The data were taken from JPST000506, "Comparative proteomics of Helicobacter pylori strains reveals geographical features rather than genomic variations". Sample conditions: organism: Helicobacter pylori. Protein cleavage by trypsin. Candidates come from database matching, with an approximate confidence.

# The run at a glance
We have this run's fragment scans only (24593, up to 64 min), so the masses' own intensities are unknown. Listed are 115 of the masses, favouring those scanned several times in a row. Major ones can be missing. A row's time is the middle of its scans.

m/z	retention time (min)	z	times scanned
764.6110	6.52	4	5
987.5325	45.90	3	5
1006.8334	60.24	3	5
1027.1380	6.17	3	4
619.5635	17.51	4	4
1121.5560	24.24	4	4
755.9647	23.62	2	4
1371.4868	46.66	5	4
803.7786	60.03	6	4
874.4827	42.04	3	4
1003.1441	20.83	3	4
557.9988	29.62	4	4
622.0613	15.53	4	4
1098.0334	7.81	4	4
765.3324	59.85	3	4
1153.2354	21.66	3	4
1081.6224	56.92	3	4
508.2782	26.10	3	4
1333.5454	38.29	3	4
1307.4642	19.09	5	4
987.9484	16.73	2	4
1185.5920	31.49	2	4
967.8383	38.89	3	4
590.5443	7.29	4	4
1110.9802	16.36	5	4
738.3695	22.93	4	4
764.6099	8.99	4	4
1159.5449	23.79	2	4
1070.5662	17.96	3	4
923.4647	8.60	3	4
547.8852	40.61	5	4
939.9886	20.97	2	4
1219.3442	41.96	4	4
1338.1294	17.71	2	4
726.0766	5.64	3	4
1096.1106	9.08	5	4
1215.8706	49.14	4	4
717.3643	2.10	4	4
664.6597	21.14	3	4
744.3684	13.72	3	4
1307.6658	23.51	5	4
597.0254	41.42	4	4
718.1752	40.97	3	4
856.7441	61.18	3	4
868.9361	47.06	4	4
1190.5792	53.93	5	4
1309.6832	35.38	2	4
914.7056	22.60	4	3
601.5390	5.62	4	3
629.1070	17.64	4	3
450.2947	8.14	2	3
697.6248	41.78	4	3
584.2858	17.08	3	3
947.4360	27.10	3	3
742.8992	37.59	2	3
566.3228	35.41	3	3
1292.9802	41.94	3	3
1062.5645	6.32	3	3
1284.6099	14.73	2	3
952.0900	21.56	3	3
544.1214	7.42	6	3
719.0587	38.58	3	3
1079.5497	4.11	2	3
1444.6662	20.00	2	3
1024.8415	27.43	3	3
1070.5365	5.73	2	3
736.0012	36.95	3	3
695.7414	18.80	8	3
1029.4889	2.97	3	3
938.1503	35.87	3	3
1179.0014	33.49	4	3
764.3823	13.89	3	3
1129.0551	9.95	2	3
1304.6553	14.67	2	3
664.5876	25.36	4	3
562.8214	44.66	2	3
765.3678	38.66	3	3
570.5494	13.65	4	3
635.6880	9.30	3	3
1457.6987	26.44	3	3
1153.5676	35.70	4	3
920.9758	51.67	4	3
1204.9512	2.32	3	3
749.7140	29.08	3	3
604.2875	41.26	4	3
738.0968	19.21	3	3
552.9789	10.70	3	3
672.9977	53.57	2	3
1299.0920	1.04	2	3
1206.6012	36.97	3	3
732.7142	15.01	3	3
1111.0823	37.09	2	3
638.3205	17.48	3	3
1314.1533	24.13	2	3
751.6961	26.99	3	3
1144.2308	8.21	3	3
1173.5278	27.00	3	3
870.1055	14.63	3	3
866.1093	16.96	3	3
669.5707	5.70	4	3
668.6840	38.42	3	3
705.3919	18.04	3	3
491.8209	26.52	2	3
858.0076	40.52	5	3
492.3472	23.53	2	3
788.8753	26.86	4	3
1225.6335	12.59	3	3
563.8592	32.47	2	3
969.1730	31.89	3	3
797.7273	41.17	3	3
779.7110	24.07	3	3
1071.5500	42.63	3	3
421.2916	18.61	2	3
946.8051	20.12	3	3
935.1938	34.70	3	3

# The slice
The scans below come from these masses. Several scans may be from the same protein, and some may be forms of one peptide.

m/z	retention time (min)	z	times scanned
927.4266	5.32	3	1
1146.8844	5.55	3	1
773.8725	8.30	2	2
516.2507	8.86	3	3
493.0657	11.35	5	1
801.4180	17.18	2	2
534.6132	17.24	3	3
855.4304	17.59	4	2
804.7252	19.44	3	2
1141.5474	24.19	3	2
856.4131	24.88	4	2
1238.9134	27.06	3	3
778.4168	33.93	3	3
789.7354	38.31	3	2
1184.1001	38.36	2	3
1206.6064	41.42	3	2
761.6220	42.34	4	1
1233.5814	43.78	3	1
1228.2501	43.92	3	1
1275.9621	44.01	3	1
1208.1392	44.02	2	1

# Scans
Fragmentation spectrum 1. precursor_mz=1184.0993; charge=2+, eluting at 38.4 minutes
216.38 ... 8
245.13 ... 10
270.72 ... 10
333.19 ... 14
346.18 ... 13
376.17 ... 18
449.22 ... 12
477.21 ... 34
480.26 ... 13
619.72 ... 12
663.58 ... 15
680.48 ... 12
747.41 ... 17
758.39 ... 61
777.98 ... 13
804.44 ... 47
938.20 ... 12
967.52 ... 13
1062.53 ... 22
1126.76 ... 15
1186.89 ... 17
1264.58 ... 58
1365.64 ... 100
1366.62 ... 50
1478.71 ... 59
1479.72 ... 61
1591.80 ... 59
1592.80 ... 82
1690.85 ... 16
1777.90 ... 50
Peptide matches:
- TPFMLSVLLTSDEEGPGIFGTR: confident
From: a variant or close relative of Succinyl-diaminopimelate desuccinylase (dapE, O25002)
Fragment annotation: int PF 245.13; y3 333.19; b3 346.18; int PFM 376.17; a4 449.22; b4 477.21; y4 480.26; y7 747.41; b7-H2O 758.39; y8 804.44; y10 1062.53; y12 1264.58; y13 1365.64; y14 1478.71; y14 13C 1479.72; y15 1591.80; y15 13C 1592.80; y16 1690.85; y17 1777.90

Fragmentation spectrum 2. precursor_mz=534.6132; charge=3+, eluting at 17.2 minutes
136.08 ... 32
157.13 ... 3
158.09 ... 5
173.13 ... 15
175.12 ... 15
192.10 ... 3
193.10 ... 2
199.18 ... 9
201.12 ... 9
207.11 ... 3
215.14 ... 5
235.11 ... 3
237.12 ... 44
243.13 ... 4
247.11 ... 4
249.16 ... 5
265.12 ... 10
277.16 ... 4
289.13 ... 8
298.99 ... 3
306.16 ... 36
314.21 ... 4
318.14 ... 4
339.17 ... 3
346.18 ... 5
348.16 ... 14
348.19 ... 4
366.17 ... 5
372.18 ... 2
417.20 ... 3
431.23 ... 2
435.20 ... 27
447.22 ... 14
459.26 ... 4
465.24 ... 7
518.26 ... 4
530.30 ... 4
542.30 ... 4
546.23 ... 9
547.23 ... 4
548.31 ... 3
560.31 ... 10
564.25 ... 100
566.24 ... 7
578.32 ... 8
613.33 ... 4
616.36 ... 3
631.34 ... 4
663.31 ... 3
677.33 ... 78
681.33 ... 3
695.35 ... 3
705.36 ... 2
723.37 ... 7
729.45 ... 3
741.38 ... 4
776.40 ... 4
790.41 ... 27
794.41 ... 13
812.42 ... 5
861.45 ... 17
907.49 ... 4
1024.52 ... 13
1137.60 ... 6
Peptide matches:
- TYTVIYALIEEMR: confident
From: Translation initiation factor IF-2 (infB, A0A1C9ZRA7)
Fragment annotation: imm(Y) 136.08; y1-NH3 158.09; int TV-CO 173.13; y1 175.12; int TV 201.12; int YA-CO 207.11; int IE-CO 215.14; int YA 235.11; a2 237.12; int IE 243.13; b2-H2O 247.11; int IY-CO 249.16; b2 265.12; int IY 277.16; y2-NH3 289.13; y2 306.16; int TVI 314.21; y5++ 339.17; b3-H2O 348.16; int IYA 348.19; b3 366.17; int IEE 372.18; y7++ 431.23; y3 435.20; b4-H2O 447.22; b4 465.24; y4-H2O 546.23; b5-H2O 560.31; y4 564.25; b5 578.32; y5 677.33; b6-H2O 723.37; b6 741.38; y6 790.41; b7-H2O 794.41; b7 812.42; y7 861.45; b8-H2O 907.49; y8 1024.52; y9 1137.60

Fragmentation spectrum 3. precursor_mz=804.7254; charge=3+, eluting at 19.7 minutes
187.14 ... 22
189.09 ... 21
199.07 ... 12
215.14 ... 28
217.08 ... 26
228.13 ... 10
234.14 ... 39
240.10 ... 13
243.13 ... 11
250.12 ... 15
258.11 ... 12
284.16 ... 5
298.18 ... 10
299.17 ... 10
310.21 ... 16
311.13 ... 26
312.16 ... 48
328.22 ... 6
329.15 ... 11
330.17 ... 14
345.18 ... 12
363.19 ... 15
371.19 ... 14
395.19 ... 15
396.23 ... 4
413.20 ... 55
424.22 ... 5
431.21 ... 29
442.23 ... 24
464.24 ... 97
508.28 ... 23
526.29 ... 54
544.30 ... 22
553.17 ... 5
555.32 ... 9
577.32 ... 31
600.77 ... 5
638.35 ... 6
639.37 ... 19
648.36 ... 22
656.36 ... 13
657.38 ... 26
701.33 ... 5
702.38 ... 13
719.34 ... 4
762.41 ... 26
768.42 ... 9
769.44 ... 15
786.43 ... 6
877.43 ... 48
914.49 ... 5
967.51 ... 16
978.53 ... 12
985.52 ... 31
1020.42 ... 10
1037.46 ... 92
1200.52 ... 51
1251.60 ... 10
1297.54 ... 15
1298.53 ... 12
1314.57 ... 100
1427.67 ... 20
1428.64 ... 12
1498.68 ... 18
Peptide matches:
- DTITLLEQAINYC[+57.0215]DNAITESK: possible
- DTLTLLEQAINYC[+57.0215]DNAITESK: possible
The I/L forms fit the peaks equally well.
From: DNA polymerase III subunit gamma/tau (dnaX, A0AB36S1S1)
Fragment annotation, assuming the first: int TI-CO 187.14; a2 189.09; b2-H2O 199.07; int TI 215.14; b2 217.08; int IN 228.13; y2 234.14; int EQ-H2O 240.10; int LE 243.13; int EQ 258.11; int AIN 299.17; int ITL-H2O 310.21; int EQA-H2O 311.13; b3-H2O 312.16; int ITL 328.22; int EQA 329.15; b3 330.17; y3-H2O 345.18; y3 363.19; int LEQ 371.19; b4-H2O 413.20; b4 431.21; int LEQA 442.23; y4 464.24; b5-H2O 526.29; b5 544.30; int NYC[+57.0215]D 553.17; y5 577.32; y10++ 600.77; b6-H2O 639.37; y6 648.36; b6 657.38; y7 762.41; b7-H2O 768.42; b7 786.43; y8 877.43; b8 914.49; b9-H2O 967.51; b9 985.52; y9 1037.46; y10 1200.52; y11-NH3 1297.54; y11 1314.57; y13 1498.68

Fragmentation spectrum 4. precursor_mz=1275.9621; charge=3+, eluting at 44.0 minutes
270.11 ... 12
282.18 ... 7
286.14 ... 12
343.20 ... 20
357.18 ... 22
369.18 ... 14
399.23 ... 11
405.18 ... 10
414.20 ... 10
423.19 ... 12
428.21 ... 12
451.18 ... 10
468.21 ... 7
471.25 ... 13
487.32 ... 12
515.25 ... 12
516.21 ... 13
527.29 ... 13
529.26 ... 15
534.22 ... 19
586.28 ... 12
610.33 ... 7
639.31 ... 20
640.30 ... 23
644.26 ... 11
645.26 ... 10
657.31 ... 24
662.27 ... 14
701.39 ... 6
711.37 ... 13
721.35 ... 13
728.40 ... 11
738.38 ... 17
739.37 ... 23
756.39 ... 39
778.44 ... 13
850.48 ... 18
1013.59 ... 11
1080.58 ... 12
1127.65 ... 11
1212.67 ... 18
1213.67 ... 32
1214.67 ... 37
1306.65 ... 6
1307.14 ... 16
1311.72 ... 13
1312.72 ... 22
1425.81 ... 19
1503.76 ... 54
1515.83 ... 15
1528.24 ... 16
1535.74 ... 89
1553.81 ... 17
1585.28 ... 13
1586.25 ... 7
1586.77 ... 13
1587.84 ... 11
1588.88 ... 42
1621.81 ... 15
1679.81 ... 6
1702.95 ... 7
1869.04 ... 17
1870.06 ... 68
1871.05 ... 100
Peptide matches:
- TQLQDAVPM[+15.9949]TLGQEFETYALMIDRDIEQVLDAR: likely
- TQLQDAVPMTLGQEFETYALM[+15.9949]IDRDIEQVLDAR: unlikely
The fragments leave the site open.
From: a variant or close relative of Aspartate ammonia-lyase (aspA, P56149)
Fragment annotation, assuming the first: int DAV 286.14; b3 343.20; int LQD 357.18; int VLDA 399.23; int QEF 405.18; int LQDA 428.21; b4 471.25; int QEFE 534.22; b5 586.28; b6-H2O 639.31; b6-NH3 640.30; b6 657.31; y6 701.39; a7 728.40; b7-H2O 738.38; b7-NH3 739.37; b7 756.39; y10 1214.67; y22++ 1306.65; y26++ 1535.74; y27++ 1585.28

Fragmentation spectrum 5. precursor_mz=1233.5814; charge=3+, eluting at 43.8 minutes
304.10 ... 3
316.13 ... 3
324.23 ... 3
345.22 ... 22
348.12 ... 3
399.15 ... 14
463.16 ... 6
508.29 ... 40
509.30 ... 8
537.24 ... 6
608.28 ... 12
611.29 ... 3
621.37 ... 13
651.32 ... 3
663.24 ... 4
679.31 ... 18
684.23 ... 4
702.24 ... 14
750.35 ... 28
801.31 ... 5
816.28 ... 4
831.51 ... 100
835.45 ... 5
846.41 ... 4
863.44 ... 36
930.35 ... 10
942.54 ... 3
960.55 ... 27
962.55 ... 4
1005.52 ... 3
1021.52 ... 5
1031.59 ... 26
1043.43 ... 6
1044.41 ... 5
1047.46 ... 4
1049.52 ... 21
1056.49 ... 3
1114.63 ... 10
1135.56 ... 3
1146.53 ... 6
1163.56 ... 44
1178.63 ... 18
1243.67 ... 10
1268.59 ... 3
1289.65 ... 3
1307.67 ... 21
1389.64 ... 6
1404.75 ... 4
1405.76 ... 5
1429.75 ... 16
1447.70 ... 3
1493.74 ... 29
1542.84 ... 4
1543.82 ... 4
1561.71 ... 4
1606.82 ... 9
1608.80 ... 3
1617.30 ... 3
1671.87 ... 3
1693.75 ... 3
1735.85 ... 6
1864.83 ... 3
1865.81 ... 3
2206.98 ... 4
Peptide matches:
- DGLNHAAAIWNPEGDMGDVEIWEM[+15.9949]AEPLLYLGR: confident
From: Acetone carboxylase subunit alpha (B0X69_01210, A0A0B2EK84)
Fragment annotation: int GDM 304.10; int WE 316.13; int PLL 324.23; y3 345.22; int EM[+15.9949]A 348.12; int PEGD 399.15; int WEM[+15.9949] 463.16; y4 508.29; b5 537.24; b6 608.28; y5 621.37; a7 651.32; b7 679.31; b8 750.35; y7 831.51; b9-NH3 846.41; b9 863.44; y8-H2O 942.54; y8 960.55; a10 1021.52; y9 1031.59; b10 1049.52; a11 1135.56; b11-NH3 1146.53; b11 1163.56; y10 1178.63; y11-CH4SO 1243.67; y22++ 1268.59; y11-H2O 1289.65; y11 1307.67; b13 1389.64; y12-CH4SO 1429.75; y12 1493.74; b15 1561.71; y13 1606.82; y14-CH4SO 1671.87

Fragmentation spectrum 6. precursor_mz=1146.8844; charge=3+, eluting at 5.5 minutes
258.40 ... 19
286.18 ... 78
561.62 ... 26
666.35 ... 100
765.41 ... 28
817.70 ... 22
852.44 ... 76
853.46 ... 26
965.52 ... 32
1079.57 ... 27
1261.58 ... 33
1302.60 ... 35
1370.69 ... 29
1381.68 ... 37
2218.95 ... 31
Peptide matches:
- FTHPISEDYGNVFEYGVIYQNLSVFSGLDK: possible
- VTHPISEDYGNVFEYGM[+15.9949]IYQNLSVFSGLDK: unlikely
Different peptides fit this precursor.
From: a variant or close relative of Heme transporter BhuA (bhuA_1, A0AAD1DAA1), if the peptide is right
Fragment annotation, assuming the first: y6 666.35; y7 765.41; y8 852.44; y9 965.52; y10 1079.57; y12 1370.69

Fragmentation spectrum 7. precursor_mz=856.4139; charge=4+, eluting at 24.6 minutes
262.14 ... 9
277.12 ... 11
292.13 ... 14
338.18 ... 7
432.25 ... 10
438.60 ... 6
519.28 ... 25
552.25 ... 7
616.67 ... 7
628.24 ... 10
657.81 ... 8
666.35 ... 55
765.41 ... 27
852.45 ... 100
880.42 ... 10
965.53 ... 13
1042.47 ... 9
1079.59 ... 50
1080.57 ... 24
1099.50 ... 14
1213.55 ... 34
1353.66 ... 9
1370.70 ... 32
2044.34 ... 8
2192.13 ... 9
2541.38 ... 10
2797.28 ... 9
Peptide matches:
- VTHPISEDYGNVFEYGMIYQNLSVFSGLDK: probable
From: Heme transporter BhuA (bhuA_1, A0AAD1DAA1)
Fragment annotation: y2 262.14; int FE 277.12; int YQ 292.13; b3 338.18; y4 432.25; y5 519.28; y6 666.35; y7 765.41; y8 852.45; y9 965.53; b9 1042.47; y10 1079.59; b10 1099.50; b11 1213.55; y12-NH3 1353.66; y12 1370.70

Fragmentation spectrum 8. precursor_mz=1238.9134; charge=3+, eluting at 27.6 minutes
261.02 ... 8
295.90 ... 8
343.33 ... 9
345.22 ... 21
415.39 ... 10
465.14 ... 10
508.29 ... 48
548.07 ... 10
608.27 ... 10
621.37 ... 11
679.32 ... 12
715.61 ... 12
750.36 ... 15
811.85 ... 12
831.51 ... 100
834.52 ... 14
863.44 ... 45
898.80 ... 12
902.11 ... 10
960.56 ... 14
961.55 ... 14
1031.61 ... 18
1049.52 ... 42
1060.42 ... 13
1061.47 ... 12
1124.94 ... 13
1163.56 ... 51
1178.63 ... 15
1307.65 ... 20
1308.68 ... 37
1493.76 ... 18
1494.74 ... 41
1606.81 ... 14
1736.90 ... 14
Relative to scan 5, this peptide measures about 16.00 Da heavier. Recurring here: scan 5's y5, y7, y8, y9, y10, y11, y12 and y13.
Peptide matches:
- DGLNHAAAIWNPEGDM[+15.9949]GDVEIWEM[+15.9949]AEPLLYLGR: confident
From: Acetone carboxylase subunit alpha (B0X69_01210, A0A0B2EK84)
Fragment annotation: y3 345.22; y4 508.29; b6 608.27; y5 621.37; b7 679.32; b8 750.36; y7 831.51; b9 863.44; y8 960.56; y9 1031.61; b10 1049.52; b11 1163.56; y10 1178.63; y11 1307.65; y12 1493.76; y13 1606.81

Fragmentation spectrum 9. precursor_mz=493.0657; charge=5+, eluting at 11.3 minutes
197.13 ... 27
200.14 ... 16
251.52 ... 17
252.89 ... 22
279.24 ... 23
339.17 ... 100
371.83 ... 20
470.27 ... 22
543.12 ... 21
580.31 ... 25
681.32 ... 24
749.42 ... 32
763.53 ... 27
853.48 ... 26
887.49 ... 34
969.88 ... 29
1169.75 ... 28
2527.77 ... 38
Peptide matches:
- VPLNEVANNHAEKSGEDLLKGVK: unlikely
Fragment annotation: b2 197.13; y16+++ 580.31

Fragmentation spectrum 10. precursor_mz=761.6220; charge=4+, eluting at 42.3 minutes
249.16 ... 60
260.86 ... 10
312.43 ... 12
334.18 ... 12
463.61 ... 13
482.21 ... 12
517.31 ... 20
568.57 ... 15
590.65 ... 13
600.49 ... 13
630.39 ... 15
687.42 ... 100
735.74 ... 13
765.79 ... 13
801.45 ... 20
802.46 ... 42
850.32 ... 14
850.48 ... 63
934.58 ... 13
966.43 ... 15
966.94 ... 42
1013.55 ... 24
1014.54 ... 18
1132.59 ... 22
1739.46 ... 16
Peptide matches:
- MRIEHDFIGQMEISDEVYYGIQTLR: probable
From: Aspartate ammonia-lyase (aspA, P56149)
Fragment annotation: b5++ 334.18; y4 517.31; y5 630.39; y6 687.42; y7 850.48; b16++ 966.43; y8 1013.55

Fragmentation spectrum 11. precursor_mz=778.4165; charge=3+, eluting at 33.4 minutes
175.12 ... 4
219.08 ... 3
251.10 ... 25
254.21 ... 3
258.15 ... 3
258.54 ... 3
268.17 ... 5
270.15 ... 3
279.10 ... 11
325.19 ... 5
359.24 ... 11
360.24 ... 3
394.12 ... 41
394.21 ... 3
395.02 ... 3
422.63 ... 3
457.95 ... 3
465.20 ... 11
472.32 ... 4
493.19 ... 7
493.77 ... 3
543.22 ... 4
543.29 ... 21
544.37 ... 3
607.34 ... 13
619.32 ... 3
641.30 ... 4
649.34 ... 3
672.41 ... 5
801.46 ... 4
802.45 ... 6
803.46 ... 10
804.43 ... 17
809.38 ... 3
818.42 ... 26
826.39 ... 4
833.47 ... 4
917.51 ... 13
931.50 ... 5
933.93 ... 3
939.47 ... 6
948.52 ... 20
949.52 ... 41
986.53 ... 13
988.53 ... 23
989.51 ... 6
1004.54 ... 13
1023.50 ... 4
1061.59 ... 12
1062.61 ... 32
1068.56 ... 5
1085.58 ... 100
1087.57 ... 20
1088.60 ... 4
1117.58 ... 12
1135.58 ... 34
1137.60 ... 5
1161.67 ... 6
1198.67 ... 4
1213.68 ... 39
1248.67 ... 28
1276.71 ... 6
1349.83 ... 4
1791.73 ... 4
Peptide matches:
- KLGSMSSLISMIPGLGNMANALK: probable
From: a variant or close relative of Signal recognition particle protein (ffh, P56005)
Fragment annotation: int SM 219.08; int LGS 258.15; int IPG 268.17; int PGLG 325.19; b8-NH3++ 394.21; b10-H2O++ 493.77; y11++ 543.29; b8 804.43; y8 818.42; b9 917.51; y9 931.50; b10-H2O 986.53; y10 988.53; b10 1004.54; y11-NH3 1068.56; y11 1085.58; b11-H2O 1117.58; b11 1135.58; y12 1198.67; b12 1248.67

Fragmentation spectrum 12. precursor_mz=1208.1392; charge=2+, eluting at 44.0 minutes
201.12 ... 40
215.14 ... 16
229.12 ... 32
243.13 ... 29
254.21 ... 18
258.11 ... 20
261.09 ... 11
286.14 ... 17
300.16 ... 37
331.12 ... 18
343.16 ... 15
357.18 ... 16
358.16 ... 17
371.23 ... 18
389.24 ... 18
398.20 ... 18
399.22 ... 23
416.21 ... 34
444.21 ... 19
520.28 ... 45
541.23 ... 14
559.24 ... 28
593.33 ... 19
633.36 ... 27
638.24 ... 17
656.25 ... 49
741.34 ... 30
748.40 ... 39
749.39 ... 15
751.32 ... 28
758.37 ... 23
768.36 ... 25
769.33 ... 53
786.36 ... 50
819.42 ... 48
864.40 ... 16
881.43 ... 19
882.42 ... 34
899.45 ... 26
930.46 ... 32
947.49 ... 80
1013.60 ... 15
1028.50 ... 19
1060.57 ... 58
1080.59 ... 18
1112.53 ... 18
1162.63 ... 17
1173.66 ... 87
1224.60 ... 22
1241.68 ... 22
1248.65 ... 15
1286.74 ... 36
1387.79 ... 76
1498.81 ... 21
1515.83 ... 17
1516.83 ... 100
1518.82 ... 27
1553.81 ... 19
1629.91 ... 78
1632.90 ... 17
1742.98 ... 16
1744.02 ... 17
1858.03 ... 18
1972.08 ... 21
Peptide matches:
- TGDGIDNLLETILIQADIMELK: confident
From: Translation initiation factor IF-2 (infB, A0A1C9ZRA7)
Fragment annotation: int ID-CO 201.12; int TI 215.14; int ID 229.12; int LE 243.13; int ME 261.09; int DGI 286.14; int ADI 300.16; b4 331.12; int IDN 343.16; y3-H2O 371.23; y3 389.24; a5 416.21; b5 444.21; y4 520.28; b6-H2O 541.23; b6 559.24; y5 633.36; b7-NH3 656.25; y6 748.40; a8 758.37; b8-H2O 768.36; b8-NH3 769.33; b8 786.36; y7 819.42; b9-H2O 881.43; b9-NH3 882.42; b9 899.45; y8-NH3 930.46; y8 947.49; b10 1028.50; y9 1060.57; y10 1173.66; b12-H2O 1224.60; y11 1286.74; y12 1387.79; y13-H2O 1498.81; y13 1516.83; y14 1629.91; y15 1742.98; y17 1972.08

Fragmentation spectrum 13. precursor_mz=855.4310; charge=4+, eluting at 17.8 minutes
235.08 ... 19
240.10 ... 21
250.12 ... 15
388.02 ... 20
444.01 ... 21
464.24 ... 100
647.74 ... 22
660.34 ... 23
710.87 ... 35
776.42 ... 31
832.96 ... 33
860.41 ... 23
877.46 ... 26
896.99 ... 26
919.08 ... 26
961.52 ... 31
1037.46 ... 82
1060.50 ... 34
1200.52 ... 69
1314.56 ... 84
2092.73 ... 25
Peptide matches:
- LAHSGQGSLRDTITLLEQAINYC[+57.0215]DNAITESK: unlikely
- LAHSGQGSLRDTLTLLEQAINYC[+57.0215]DNAITESK: unlikely
The I/L forms fit the peaks equally well.
From: DNA polymerase III subunit gamma/tau (dnaX, A0AB36S1S1), if the peptide is right
Fragment annotation, assuming the first: y4 464.24; b13-NH3++ 660.34; b14-NH3++ 710.87; y8-NH3 860.41; b17++ 896.99; y9 1037.46; y10 1200.52; y11 1314.56

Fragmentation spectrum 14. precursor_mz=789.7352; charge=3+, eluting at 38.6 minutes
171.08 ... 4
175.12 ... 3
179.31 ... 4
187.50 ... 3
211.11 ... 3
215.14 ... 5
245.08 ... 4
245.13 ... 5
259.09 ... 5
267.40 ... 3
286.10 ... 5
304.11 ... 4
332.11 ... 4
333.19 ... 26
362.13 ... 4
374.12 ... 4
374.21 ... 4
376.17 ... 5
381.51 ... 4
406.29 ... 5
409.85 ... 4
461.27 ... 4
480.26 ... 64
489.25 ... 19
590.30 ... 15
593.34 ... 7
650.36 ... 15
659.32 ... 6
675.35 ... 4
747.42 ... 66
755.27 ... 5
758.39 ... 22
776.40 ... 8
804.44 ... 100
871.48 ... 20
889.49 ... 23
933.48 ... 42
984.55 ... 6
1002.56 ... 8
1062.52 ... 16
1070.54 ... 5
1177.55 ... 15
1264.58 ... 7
The same neutral mass as scan 1, at another charge and at about the same time. Shared peaks include scan 1's y3, y4, y7, y8, y10 and y12.
Peptide matches:
- TPFMLSVLLTSDEEGPGIFGTR: confident
From: a variant or close relative of Succinyl-diaminopimelate desuccinylase (dapE, O25002)
Fragment annotation: y1 175.12; int LT 215.14; int DE 245.08; int PF 245.13; int EE 259.09; int TSD-H2O 286.10; int TSD 304.11; y3 333.19; int DEE 374.12; y7++ 374.21; int PFM 376.17; y4 480.26; int PFML 489.25; b5 590.30; y5 593.34; y6 650.36; b6-H2O 659.32; y7 747.42; b7-H2O 758.39; b7 776.40; y8 804.44; b8-H2O 871.48; b8 889.49; y9 933.48; b9-H2O 984.55; b9 1002.56; y10 1062.52; y11 1177.55; y12 1264.58

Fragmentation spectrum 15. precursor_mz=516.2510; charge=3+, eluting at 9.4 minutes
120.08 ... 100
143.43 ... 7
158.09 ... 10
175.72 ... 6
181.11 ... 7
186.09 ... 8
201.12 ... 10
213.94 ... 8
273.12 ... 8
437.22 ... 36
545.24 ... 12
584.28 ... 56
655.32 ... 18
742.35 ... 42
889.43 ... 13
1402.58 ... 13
Peptide matches:
- NADIMLFSAFFRD: confident
From: D-amino acid dehydrogenase (dadA, A3KEZ1)
Fragment annotation: imm(F) 120.08; a2 158.09; b2 186.09; a3 273.12; y3 437.22; b5 545.24; y4 584.28; y5 655.32; y6 742.35; y7 889.43

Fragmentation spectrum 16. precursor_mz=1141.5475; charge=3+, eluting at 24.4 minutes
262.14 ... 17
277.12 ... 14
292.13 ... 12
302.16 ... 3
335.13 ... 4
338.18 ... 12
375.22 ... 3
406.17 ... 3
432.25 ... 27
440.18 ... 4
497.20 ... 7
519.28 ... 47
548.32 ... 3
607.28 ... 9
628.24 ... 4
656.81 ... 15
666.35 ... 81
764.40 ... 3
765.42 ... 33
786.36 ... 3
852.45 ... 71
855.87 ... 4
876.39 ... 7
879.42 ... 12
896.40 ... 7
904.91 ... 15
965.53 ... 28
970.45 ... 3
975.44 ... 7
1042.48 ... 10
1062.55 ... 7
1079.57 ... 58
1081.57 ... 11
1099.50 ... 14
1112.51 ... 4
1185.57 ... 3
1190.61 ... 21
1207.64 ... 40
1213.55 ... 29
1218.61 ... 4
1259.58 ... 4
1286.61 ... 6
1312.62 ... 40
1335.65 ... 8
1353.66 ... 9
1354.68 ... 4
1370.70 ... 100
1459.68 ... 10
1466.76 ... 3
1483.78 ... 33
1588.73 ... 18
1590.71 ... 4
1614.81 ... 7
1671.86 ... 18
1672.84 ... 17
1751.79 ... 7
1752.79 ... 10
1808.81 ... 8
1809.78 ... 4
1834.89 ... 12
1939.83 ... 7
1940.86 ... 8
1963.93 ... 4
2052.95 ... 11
Same neutral mass as scan 7, in a different charge state and at about the same time. Recurring here: that scan's y4, y5, y6, y7, y8, y9, y10 and y12.
Peptide matches:
- VTHPISEDYGNVFEYGMIYQNLSVFSGLDK: confident
From: Heme transporter BhuA (bhuA_1, A0AAD1DAA1)
Fragment annotation: y2 262.14; int FE 277.12; int YQ 292.13; int GMI 302.16; int YGN 335.13; b3 338.18; y3 375.22; int YQN 406.17; y4 432.25; int FEY 440.18; int FEYG 497.20; y5 519.28; b5 548.32; b11++ 607.28; b12++ 656.81; y6 666.35; b7 764.40; y7 765.42; b14-NH3++ 786.36; y8 852.45; b15++ 876.39; b8 879.42; b16-NH3++ 896.40; b16++ 904.91; y9 965.53; b17++ 970.45; b9 1042.48; y10-NH3 1062.55; y10 1079.57; b10 1099.50; y11-NH3 1190.61; y11 1207.64; b11 1213.55; b12 1312.62; y12-NH3 1353.66; y12 1370.70; b13 1459.68; y13-NH3 1466.76; y13 1483.78; b14 1588.73; y14 1614.81; y15 1671.86; b15 1751.79; b15 13C 1752.79; b16 1808.81; y16 1834.89; b17 1939.83; y17 1963.93; b18 2052.95

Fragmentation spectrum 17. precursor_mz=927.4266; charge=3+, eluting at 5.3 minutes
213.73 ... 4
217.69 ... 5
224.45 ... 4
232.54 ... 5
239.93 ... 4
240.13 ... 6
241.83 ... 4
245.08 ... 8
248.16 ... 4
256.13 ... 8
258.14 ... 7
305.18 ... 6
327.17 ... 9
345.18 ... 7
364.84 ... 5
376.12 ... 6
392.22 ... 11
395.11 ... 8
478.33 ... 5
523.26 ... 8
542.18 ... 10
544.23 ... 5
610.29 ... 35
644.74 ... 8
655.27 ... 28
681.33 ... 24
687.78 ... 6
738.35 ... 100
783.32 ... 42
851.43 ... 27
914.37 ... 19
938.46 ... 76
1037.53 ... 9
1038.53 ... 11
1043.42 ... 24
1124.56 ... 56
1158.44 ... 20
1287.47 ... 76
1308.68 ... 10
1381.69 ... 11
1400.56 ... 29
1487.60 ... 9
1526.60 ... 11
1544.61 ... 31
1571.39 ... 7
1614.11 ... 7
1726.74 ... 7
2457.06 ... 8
Peptide matches:
- DEKILVC[+57.0215]GMSDISLSDM[+15.9949]DYSLSSAK: possible
From: Uncharacterized protein (AA973_07055, A0A1A9HAM9), if the peptide is right
Fragment annotation: b2 245.08; y3 305.18; a3 345.18; y4 392.22; b12++ 681.33

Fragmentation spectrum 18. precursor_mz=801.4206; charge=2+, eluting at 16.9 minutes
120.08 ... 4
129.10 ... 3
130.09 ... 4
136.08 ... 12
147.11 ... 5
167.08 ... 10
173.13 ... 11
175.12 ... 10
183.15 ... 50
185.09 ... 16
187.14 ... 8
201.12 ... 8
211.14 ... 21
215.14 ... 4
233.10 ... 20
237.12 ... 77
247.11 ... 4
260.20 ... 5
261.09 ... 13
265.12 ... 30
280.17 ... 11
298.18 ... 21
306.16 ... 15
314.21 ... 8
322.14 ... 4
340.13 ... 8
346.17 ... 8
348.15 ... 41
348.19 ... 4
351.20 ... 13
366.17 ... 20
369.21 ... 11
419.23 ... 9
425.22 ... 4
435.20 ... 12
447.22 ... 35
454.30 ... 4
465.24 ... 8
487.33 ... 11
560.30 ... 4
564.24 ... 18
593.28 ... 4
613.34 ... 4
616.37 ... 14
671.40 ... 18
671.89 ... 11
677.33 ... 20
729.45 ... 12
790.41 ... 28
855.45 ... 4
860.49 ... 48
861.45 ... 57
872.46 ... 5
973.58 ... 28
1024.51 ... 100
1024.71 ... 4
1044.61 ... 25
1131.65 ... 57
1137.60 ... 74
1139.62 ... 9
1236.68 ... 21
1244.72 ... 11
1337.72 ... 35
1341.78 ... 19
Same neutral mass as scan 2, at another charge and at about the same time. Recurring here: that scan's y2, y3, y4, y5, y6, y7, y8 and y9.
Peptide matches:
- TYTVIYALIEEMR: probable
From: Translation initiation factor IF-2 (infB, A0A1C9ZRA7)
Fragment annotation: imm(Y) 136.08; int TV-CO 173.13; y1 175.12; int TV 201.12; int EM-CO 233.10; a2 237.12; b2-H2O 247.11; int EM 261.09; b2 265.12; y2 306.16; int TVI 314.21; b3-H2O 348.15; int IYA 348.19; b3 366.17; y3 435.20; b4-H2O 447.22; b4 465.24; b5-H2O 560.30; y4 564.24; y5 677.33; y6 790.41; y7 861.45; y8 1024.51; y9 1137.60; y10 1236.68; y11 1337.72

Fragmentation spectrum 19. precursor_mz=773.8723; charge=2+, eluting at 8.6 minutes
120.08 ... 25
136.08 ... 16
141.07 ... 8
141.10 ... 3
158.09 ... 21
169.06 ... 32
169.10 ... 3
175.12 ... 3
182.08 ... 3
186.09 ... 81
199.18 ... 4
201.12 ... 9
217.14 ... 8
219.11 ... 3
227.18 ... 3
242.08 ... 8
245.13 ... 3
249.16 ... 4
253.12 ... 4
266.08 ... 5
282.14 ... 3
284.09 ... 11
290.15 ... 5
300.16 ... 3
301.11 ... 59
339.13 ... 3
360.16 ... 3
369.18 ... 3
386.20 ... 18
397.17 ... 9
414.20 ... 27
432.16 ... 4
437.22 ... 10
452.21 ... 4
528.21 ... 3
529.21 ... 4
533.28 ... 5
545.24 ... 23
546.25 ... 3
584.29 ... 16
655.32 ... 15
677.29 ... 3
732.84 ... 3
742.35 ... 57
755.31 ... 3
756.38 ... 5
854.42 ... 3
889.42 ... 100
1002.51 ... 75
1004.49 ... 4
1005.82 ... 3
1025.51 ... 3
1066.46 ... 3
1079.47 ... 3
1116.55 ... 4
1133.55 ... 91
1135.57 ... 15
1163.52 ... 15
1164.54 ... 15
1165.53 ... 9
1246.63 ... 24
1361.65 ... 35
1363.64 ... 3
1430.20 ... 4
The same neutral mass as scan 15, in a different charge state. Recurring here: that scan's b2, b5, y3, y4, y5, y6 and y7.
Peptide matches:
- NADIMLFSAFFRD: confident
From: D-amino acid dehydrogenase (dadA, A3KEZ1)
Fragment annotation: imm(F) 120.08; a2 158.09; b2-NH3 169.06; b2 186.09; int IM-CO 217.14; int AF 219.11; int IM 245.13; b3-NH3 284.09; y2 290.15; int ADI 300.16; b3 301.11; int DIM 360.16; a4 386.20; b4-NH3 397.17; b4 414.20; y3 437.22; b5-NH3 528.21; b5 545.24; y4 584.29; y5 655.32; y6 742.35; y7 889.42; y8 1002.51; y9 1133.55; y10 1246.63; y11 1361.65

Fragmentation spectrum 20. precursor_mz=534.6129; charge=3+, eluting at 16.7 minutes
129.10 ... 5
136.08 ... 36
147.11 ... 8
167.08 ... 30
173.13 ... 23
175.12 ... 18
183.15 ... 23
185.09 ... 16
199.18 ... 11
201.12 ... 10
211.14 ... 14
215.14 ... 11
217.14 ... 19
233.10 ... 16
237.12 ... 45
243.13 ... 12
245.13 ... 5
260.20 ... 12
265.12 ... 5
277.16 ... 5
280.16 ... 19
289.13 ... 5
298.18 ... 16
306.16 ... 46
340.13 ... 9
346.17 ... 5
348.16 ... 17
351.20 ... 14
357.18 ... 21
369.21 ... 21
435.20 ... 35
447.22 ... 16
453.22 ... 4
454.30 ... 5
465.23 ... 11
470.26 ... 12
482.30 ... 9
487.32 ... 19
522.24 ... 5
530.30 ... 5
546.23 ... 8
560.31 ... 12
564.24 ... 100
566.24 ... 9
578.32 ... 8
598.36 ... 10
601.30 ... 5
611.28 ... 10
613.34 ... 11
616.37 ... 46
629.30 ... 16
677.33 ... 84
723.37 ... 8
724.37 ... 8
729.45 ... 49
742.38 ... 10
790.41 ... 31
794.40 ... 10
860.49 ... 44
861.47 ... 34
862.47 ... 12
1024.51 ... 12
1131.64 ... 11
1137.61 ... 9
The same precursor as scan 2. Recurring here: that scan's b5, y1, y2, y3, y4, y5, y6 and y8.
Peptide matches:
- TYTVIYALIEEMR: confident
From: Translation initiation factor IF-2 (infB, A0A1C9ZRA7)
Fragment annotation: imm(Y) 136.08; int TV-CO 173.13; y1 175.12; int TV 201.12; int IE-CO 215.14; a2 237.12; int IE 243.13; b2 265.12; int IY 277.16; y2-NH3 289.13; y2 306.16; b3-H2O 348.16; y3 435.20; b4-H2O 447.22; b4 465.23; y4-H2O 546.23; b5-H2O 560.31; y4 564.24; b5 578.32; y5 677.33; b6-H2O 723.37; y12-NH3++ 742.38; y6 790.41; b7-H2O 794.40; y8 1024.51

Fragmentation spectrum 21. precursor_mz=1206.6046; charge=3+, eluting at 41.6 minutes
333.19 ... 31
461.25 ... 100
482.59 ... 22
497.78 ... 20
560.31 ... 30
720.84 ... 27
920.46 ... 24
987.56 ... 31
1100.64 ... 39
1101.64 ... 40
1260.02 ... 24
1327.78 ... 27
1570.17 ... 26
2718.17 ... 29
Peptide matches:
- NM[+15.9949]PQNSHAIGNIIGGFM[+15.9949]QANYNILSNLIVGAGTR: possible
From: a variant or close relative of Heme transporter BhuA (bhuA_1, A0AAD1DAA1), if the peptide is right
Fragment annotation: y3 333.19; y5 461.25; y6 560.31; y10 987.56; y11 1100.64; y11 13C 1101.64; y13 1327.78

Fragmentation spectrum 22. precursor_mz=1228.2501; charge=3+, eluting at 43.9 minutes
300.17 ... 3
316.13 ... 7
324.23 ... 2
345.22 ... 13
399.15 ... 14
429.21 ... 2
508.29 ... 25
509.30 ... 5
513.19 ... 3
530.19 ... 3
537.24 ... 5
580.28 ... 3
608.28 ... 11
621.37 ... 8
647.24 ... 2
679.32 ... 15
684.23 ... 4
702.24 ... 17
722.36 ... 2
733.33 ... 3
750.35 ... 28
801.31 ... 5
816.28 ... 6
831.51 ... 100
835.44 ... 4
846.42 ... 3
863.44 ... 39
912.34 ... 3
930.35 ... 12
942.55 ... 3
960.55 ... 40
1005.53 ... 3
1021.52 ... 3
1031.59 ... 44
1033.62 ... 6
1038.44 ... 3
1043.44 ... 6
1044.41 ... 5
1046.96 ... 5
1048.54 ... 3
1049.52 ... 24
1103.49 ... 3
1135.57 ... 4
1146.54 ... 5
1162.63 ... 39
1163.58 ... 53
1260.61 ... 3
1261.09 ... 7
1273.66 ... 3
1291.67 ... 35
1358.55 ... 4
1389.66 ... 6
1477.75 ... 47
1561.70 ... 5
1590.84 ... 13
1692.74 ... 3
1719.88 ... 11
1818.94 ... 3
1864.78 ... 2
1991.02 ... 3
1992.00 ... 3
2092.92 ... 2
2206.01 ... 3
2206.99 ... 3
Relative to scan 5, the neutral mass is about 15.99 Da lighter. Recurring here: that scan's b13, b15, y3, y4, y5, y7, y8 and y9. Shifted by that mass: that scan's y10 to 1162.63, y11 to 1291.67, y12 to 1477.75, y13 to 1590.84.
Peptide matches:
- DGLNHAAAIWNPEGDMGDVEIWEMAEPLLYLGR: confident
From: Acetone carboxylase subunit alpha (B0X69_01210, A0A0B2EK84)
Fragment annotation: int IW 300.17; int WE 316.13; int PLL 324.23; y3 345.22; int PEGD 399.15; int EIW 429.21; y4 508.29; int PEGDM 530.19; b5 537.24; a6 580.28; b6 608.28; y5 621.37; b7 679.32; a8 722.36; b8-NH3 733.33; b8 750.35; y7 831.51; a9 835.44; b9 863.44; y8-H2O 942.55; y8 960.55; a10 1021.52; y9 1031.59; b20-NH3++ 1038.44; b20++ 1046.96; b10 1049.52; b21++ 1103.49; b11-NH3 1146.54; y10 1162.63; b12 1260.61; y11-H2O 1273.66; y11 1291.67; b13 1389.66; y12 1477.75; b15 1561.70; y13 1590.84; b16 1692.74; y14 1719.88; y15 1818.94; b18 1864.78; b20 2092.92

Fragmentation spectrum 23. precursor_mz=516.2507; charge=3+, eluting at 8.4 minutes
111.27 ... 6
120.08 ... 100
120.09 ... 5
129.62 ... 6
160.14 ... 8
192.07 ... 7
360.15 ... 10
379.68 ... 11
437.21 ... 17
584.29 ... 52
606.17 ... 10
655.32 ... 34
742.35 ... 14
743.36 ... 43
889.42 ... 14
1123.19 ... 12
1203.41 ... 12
The same neutral mass as scan 19, in a different charge state and at about the same time. Recurring here: scan 19's y3, y4, y5, y6 and y7.
Peptide matches:
- NADIMLFSAFFRD: probable
From: D-amino acid dehydrogenase (dadA, A3KEZ1)
Fragment annotation: imm(F) 120.08; y3 437.21; y4 584.29; y5 655.32; y6 742.35; y7 889.42

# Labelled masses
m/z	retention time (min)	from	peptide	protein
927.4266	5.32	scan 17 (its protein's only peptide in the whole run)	DEKILVC[+57.0215]GMSDISLSDM[+15.9949]DYSLSSAK (uncertain)	Uncharacterized protein (A0A1A9HAM9), if the peptide is right (rests on one peptide)
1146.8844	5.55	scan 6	FTHPISEDYGNVFEYGVIYQNLSVFSGLDK (only a guess)	a variant or close relative of Heme transporter BhuA (A0AAD1DAA1), if the peptide is right
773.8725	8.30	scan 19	NADIMLFSAFFRD	dadA
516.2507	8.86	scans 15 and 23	NADIMLFSAFFRD	dadA
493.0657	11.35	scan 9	VPLNEVANNHAEKSGEDLLKGVK (only a guess)	-
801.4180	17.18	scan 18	TYTVIYALIEEMR	infB
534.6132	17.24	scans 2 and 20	TYTVIYALIEEMR	infB
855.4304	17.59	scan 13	LAHSGQGSLRDTITLLEQAINYC[+57.0215]DNAITESK (only a guess)	dnaX, if the peptide is right
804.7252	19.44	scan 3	DTITLLEQAINYC[+57.0215]DNAITESK (I or L uncertain)	dnaX
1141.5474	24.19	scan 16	VTHPISEDYGNVFEYGMIYQNLSVFSGLDK	Heme transporter BhuA (A0AAD1DAA1)
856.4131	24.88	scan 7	VTHPISEDYGNVFEYGMIYQNLSVFSGLDK	Heme transporter BhuA (A0AAD1DAA1)
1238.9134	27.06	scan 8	DGLNHAAAIWNPEGDM[+15.9949]GDVEIWEM[+15.9949]AEPLLYLGR	Acetone carboxylase subunit alpha (A0A0B2EK84)
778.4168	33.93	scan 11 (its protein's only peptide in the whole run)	KLGSMSSLISMIPGLGNMANALK	a variant or close relative of ffh (rests on one peptide)
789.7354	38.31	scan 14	TPFMLSVLLTSDEEGPGIFGTR	a variant or close relative of dapE
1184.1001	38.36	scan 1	TPFMLSVLLTSDEEGPGIFGTR	a variant or close relative of dapE
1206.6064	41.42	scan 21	NM[+15.9949]PQNSHAIGNIIGGFM[+15.9949]QANYNILSNLIVGAGTR (uncertain)	a variant or close relative of Heme transporter BhuA (A0AAD1DAA1), if the peptide is right
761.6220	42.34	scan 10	MRIEHDFIGQMEISDEVYYGIQTLR	aspA
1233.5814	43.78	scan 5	DGLNHAAAIWNPEGDMGDVEIWEM[+15.9949]AEPLLYLGR	Acetone carboxylase subunit alpha (A0A0B2EK84)
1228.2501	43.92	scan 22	DGLNHAAAIWNPEGDMGDVEIWEMAEPLLYLGR	Acetone carboxylase subunit alpha (A0A0B2EK84)
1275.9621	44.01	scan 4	TQLQDAVPM[+15.9949]TLGQEFETYALMIDRDIEQVLDAR (site uncertain)	a variant or close relative of aspA
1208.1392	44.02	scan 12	TGDGIDNLLETILIQADIMELK	infB

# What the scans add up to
- Scans 2, 12, 18 and 20: 2 peptides of Translation initiation factor IF-2 (infB, A0A1C9ZRA7). These scans cover residues 589-610 and 820-832 of its 942 residues.
- Scans 4 and 10: 2 peptides of Aspartate ammonia-lyase (aspA, P56149) or of its close relatives.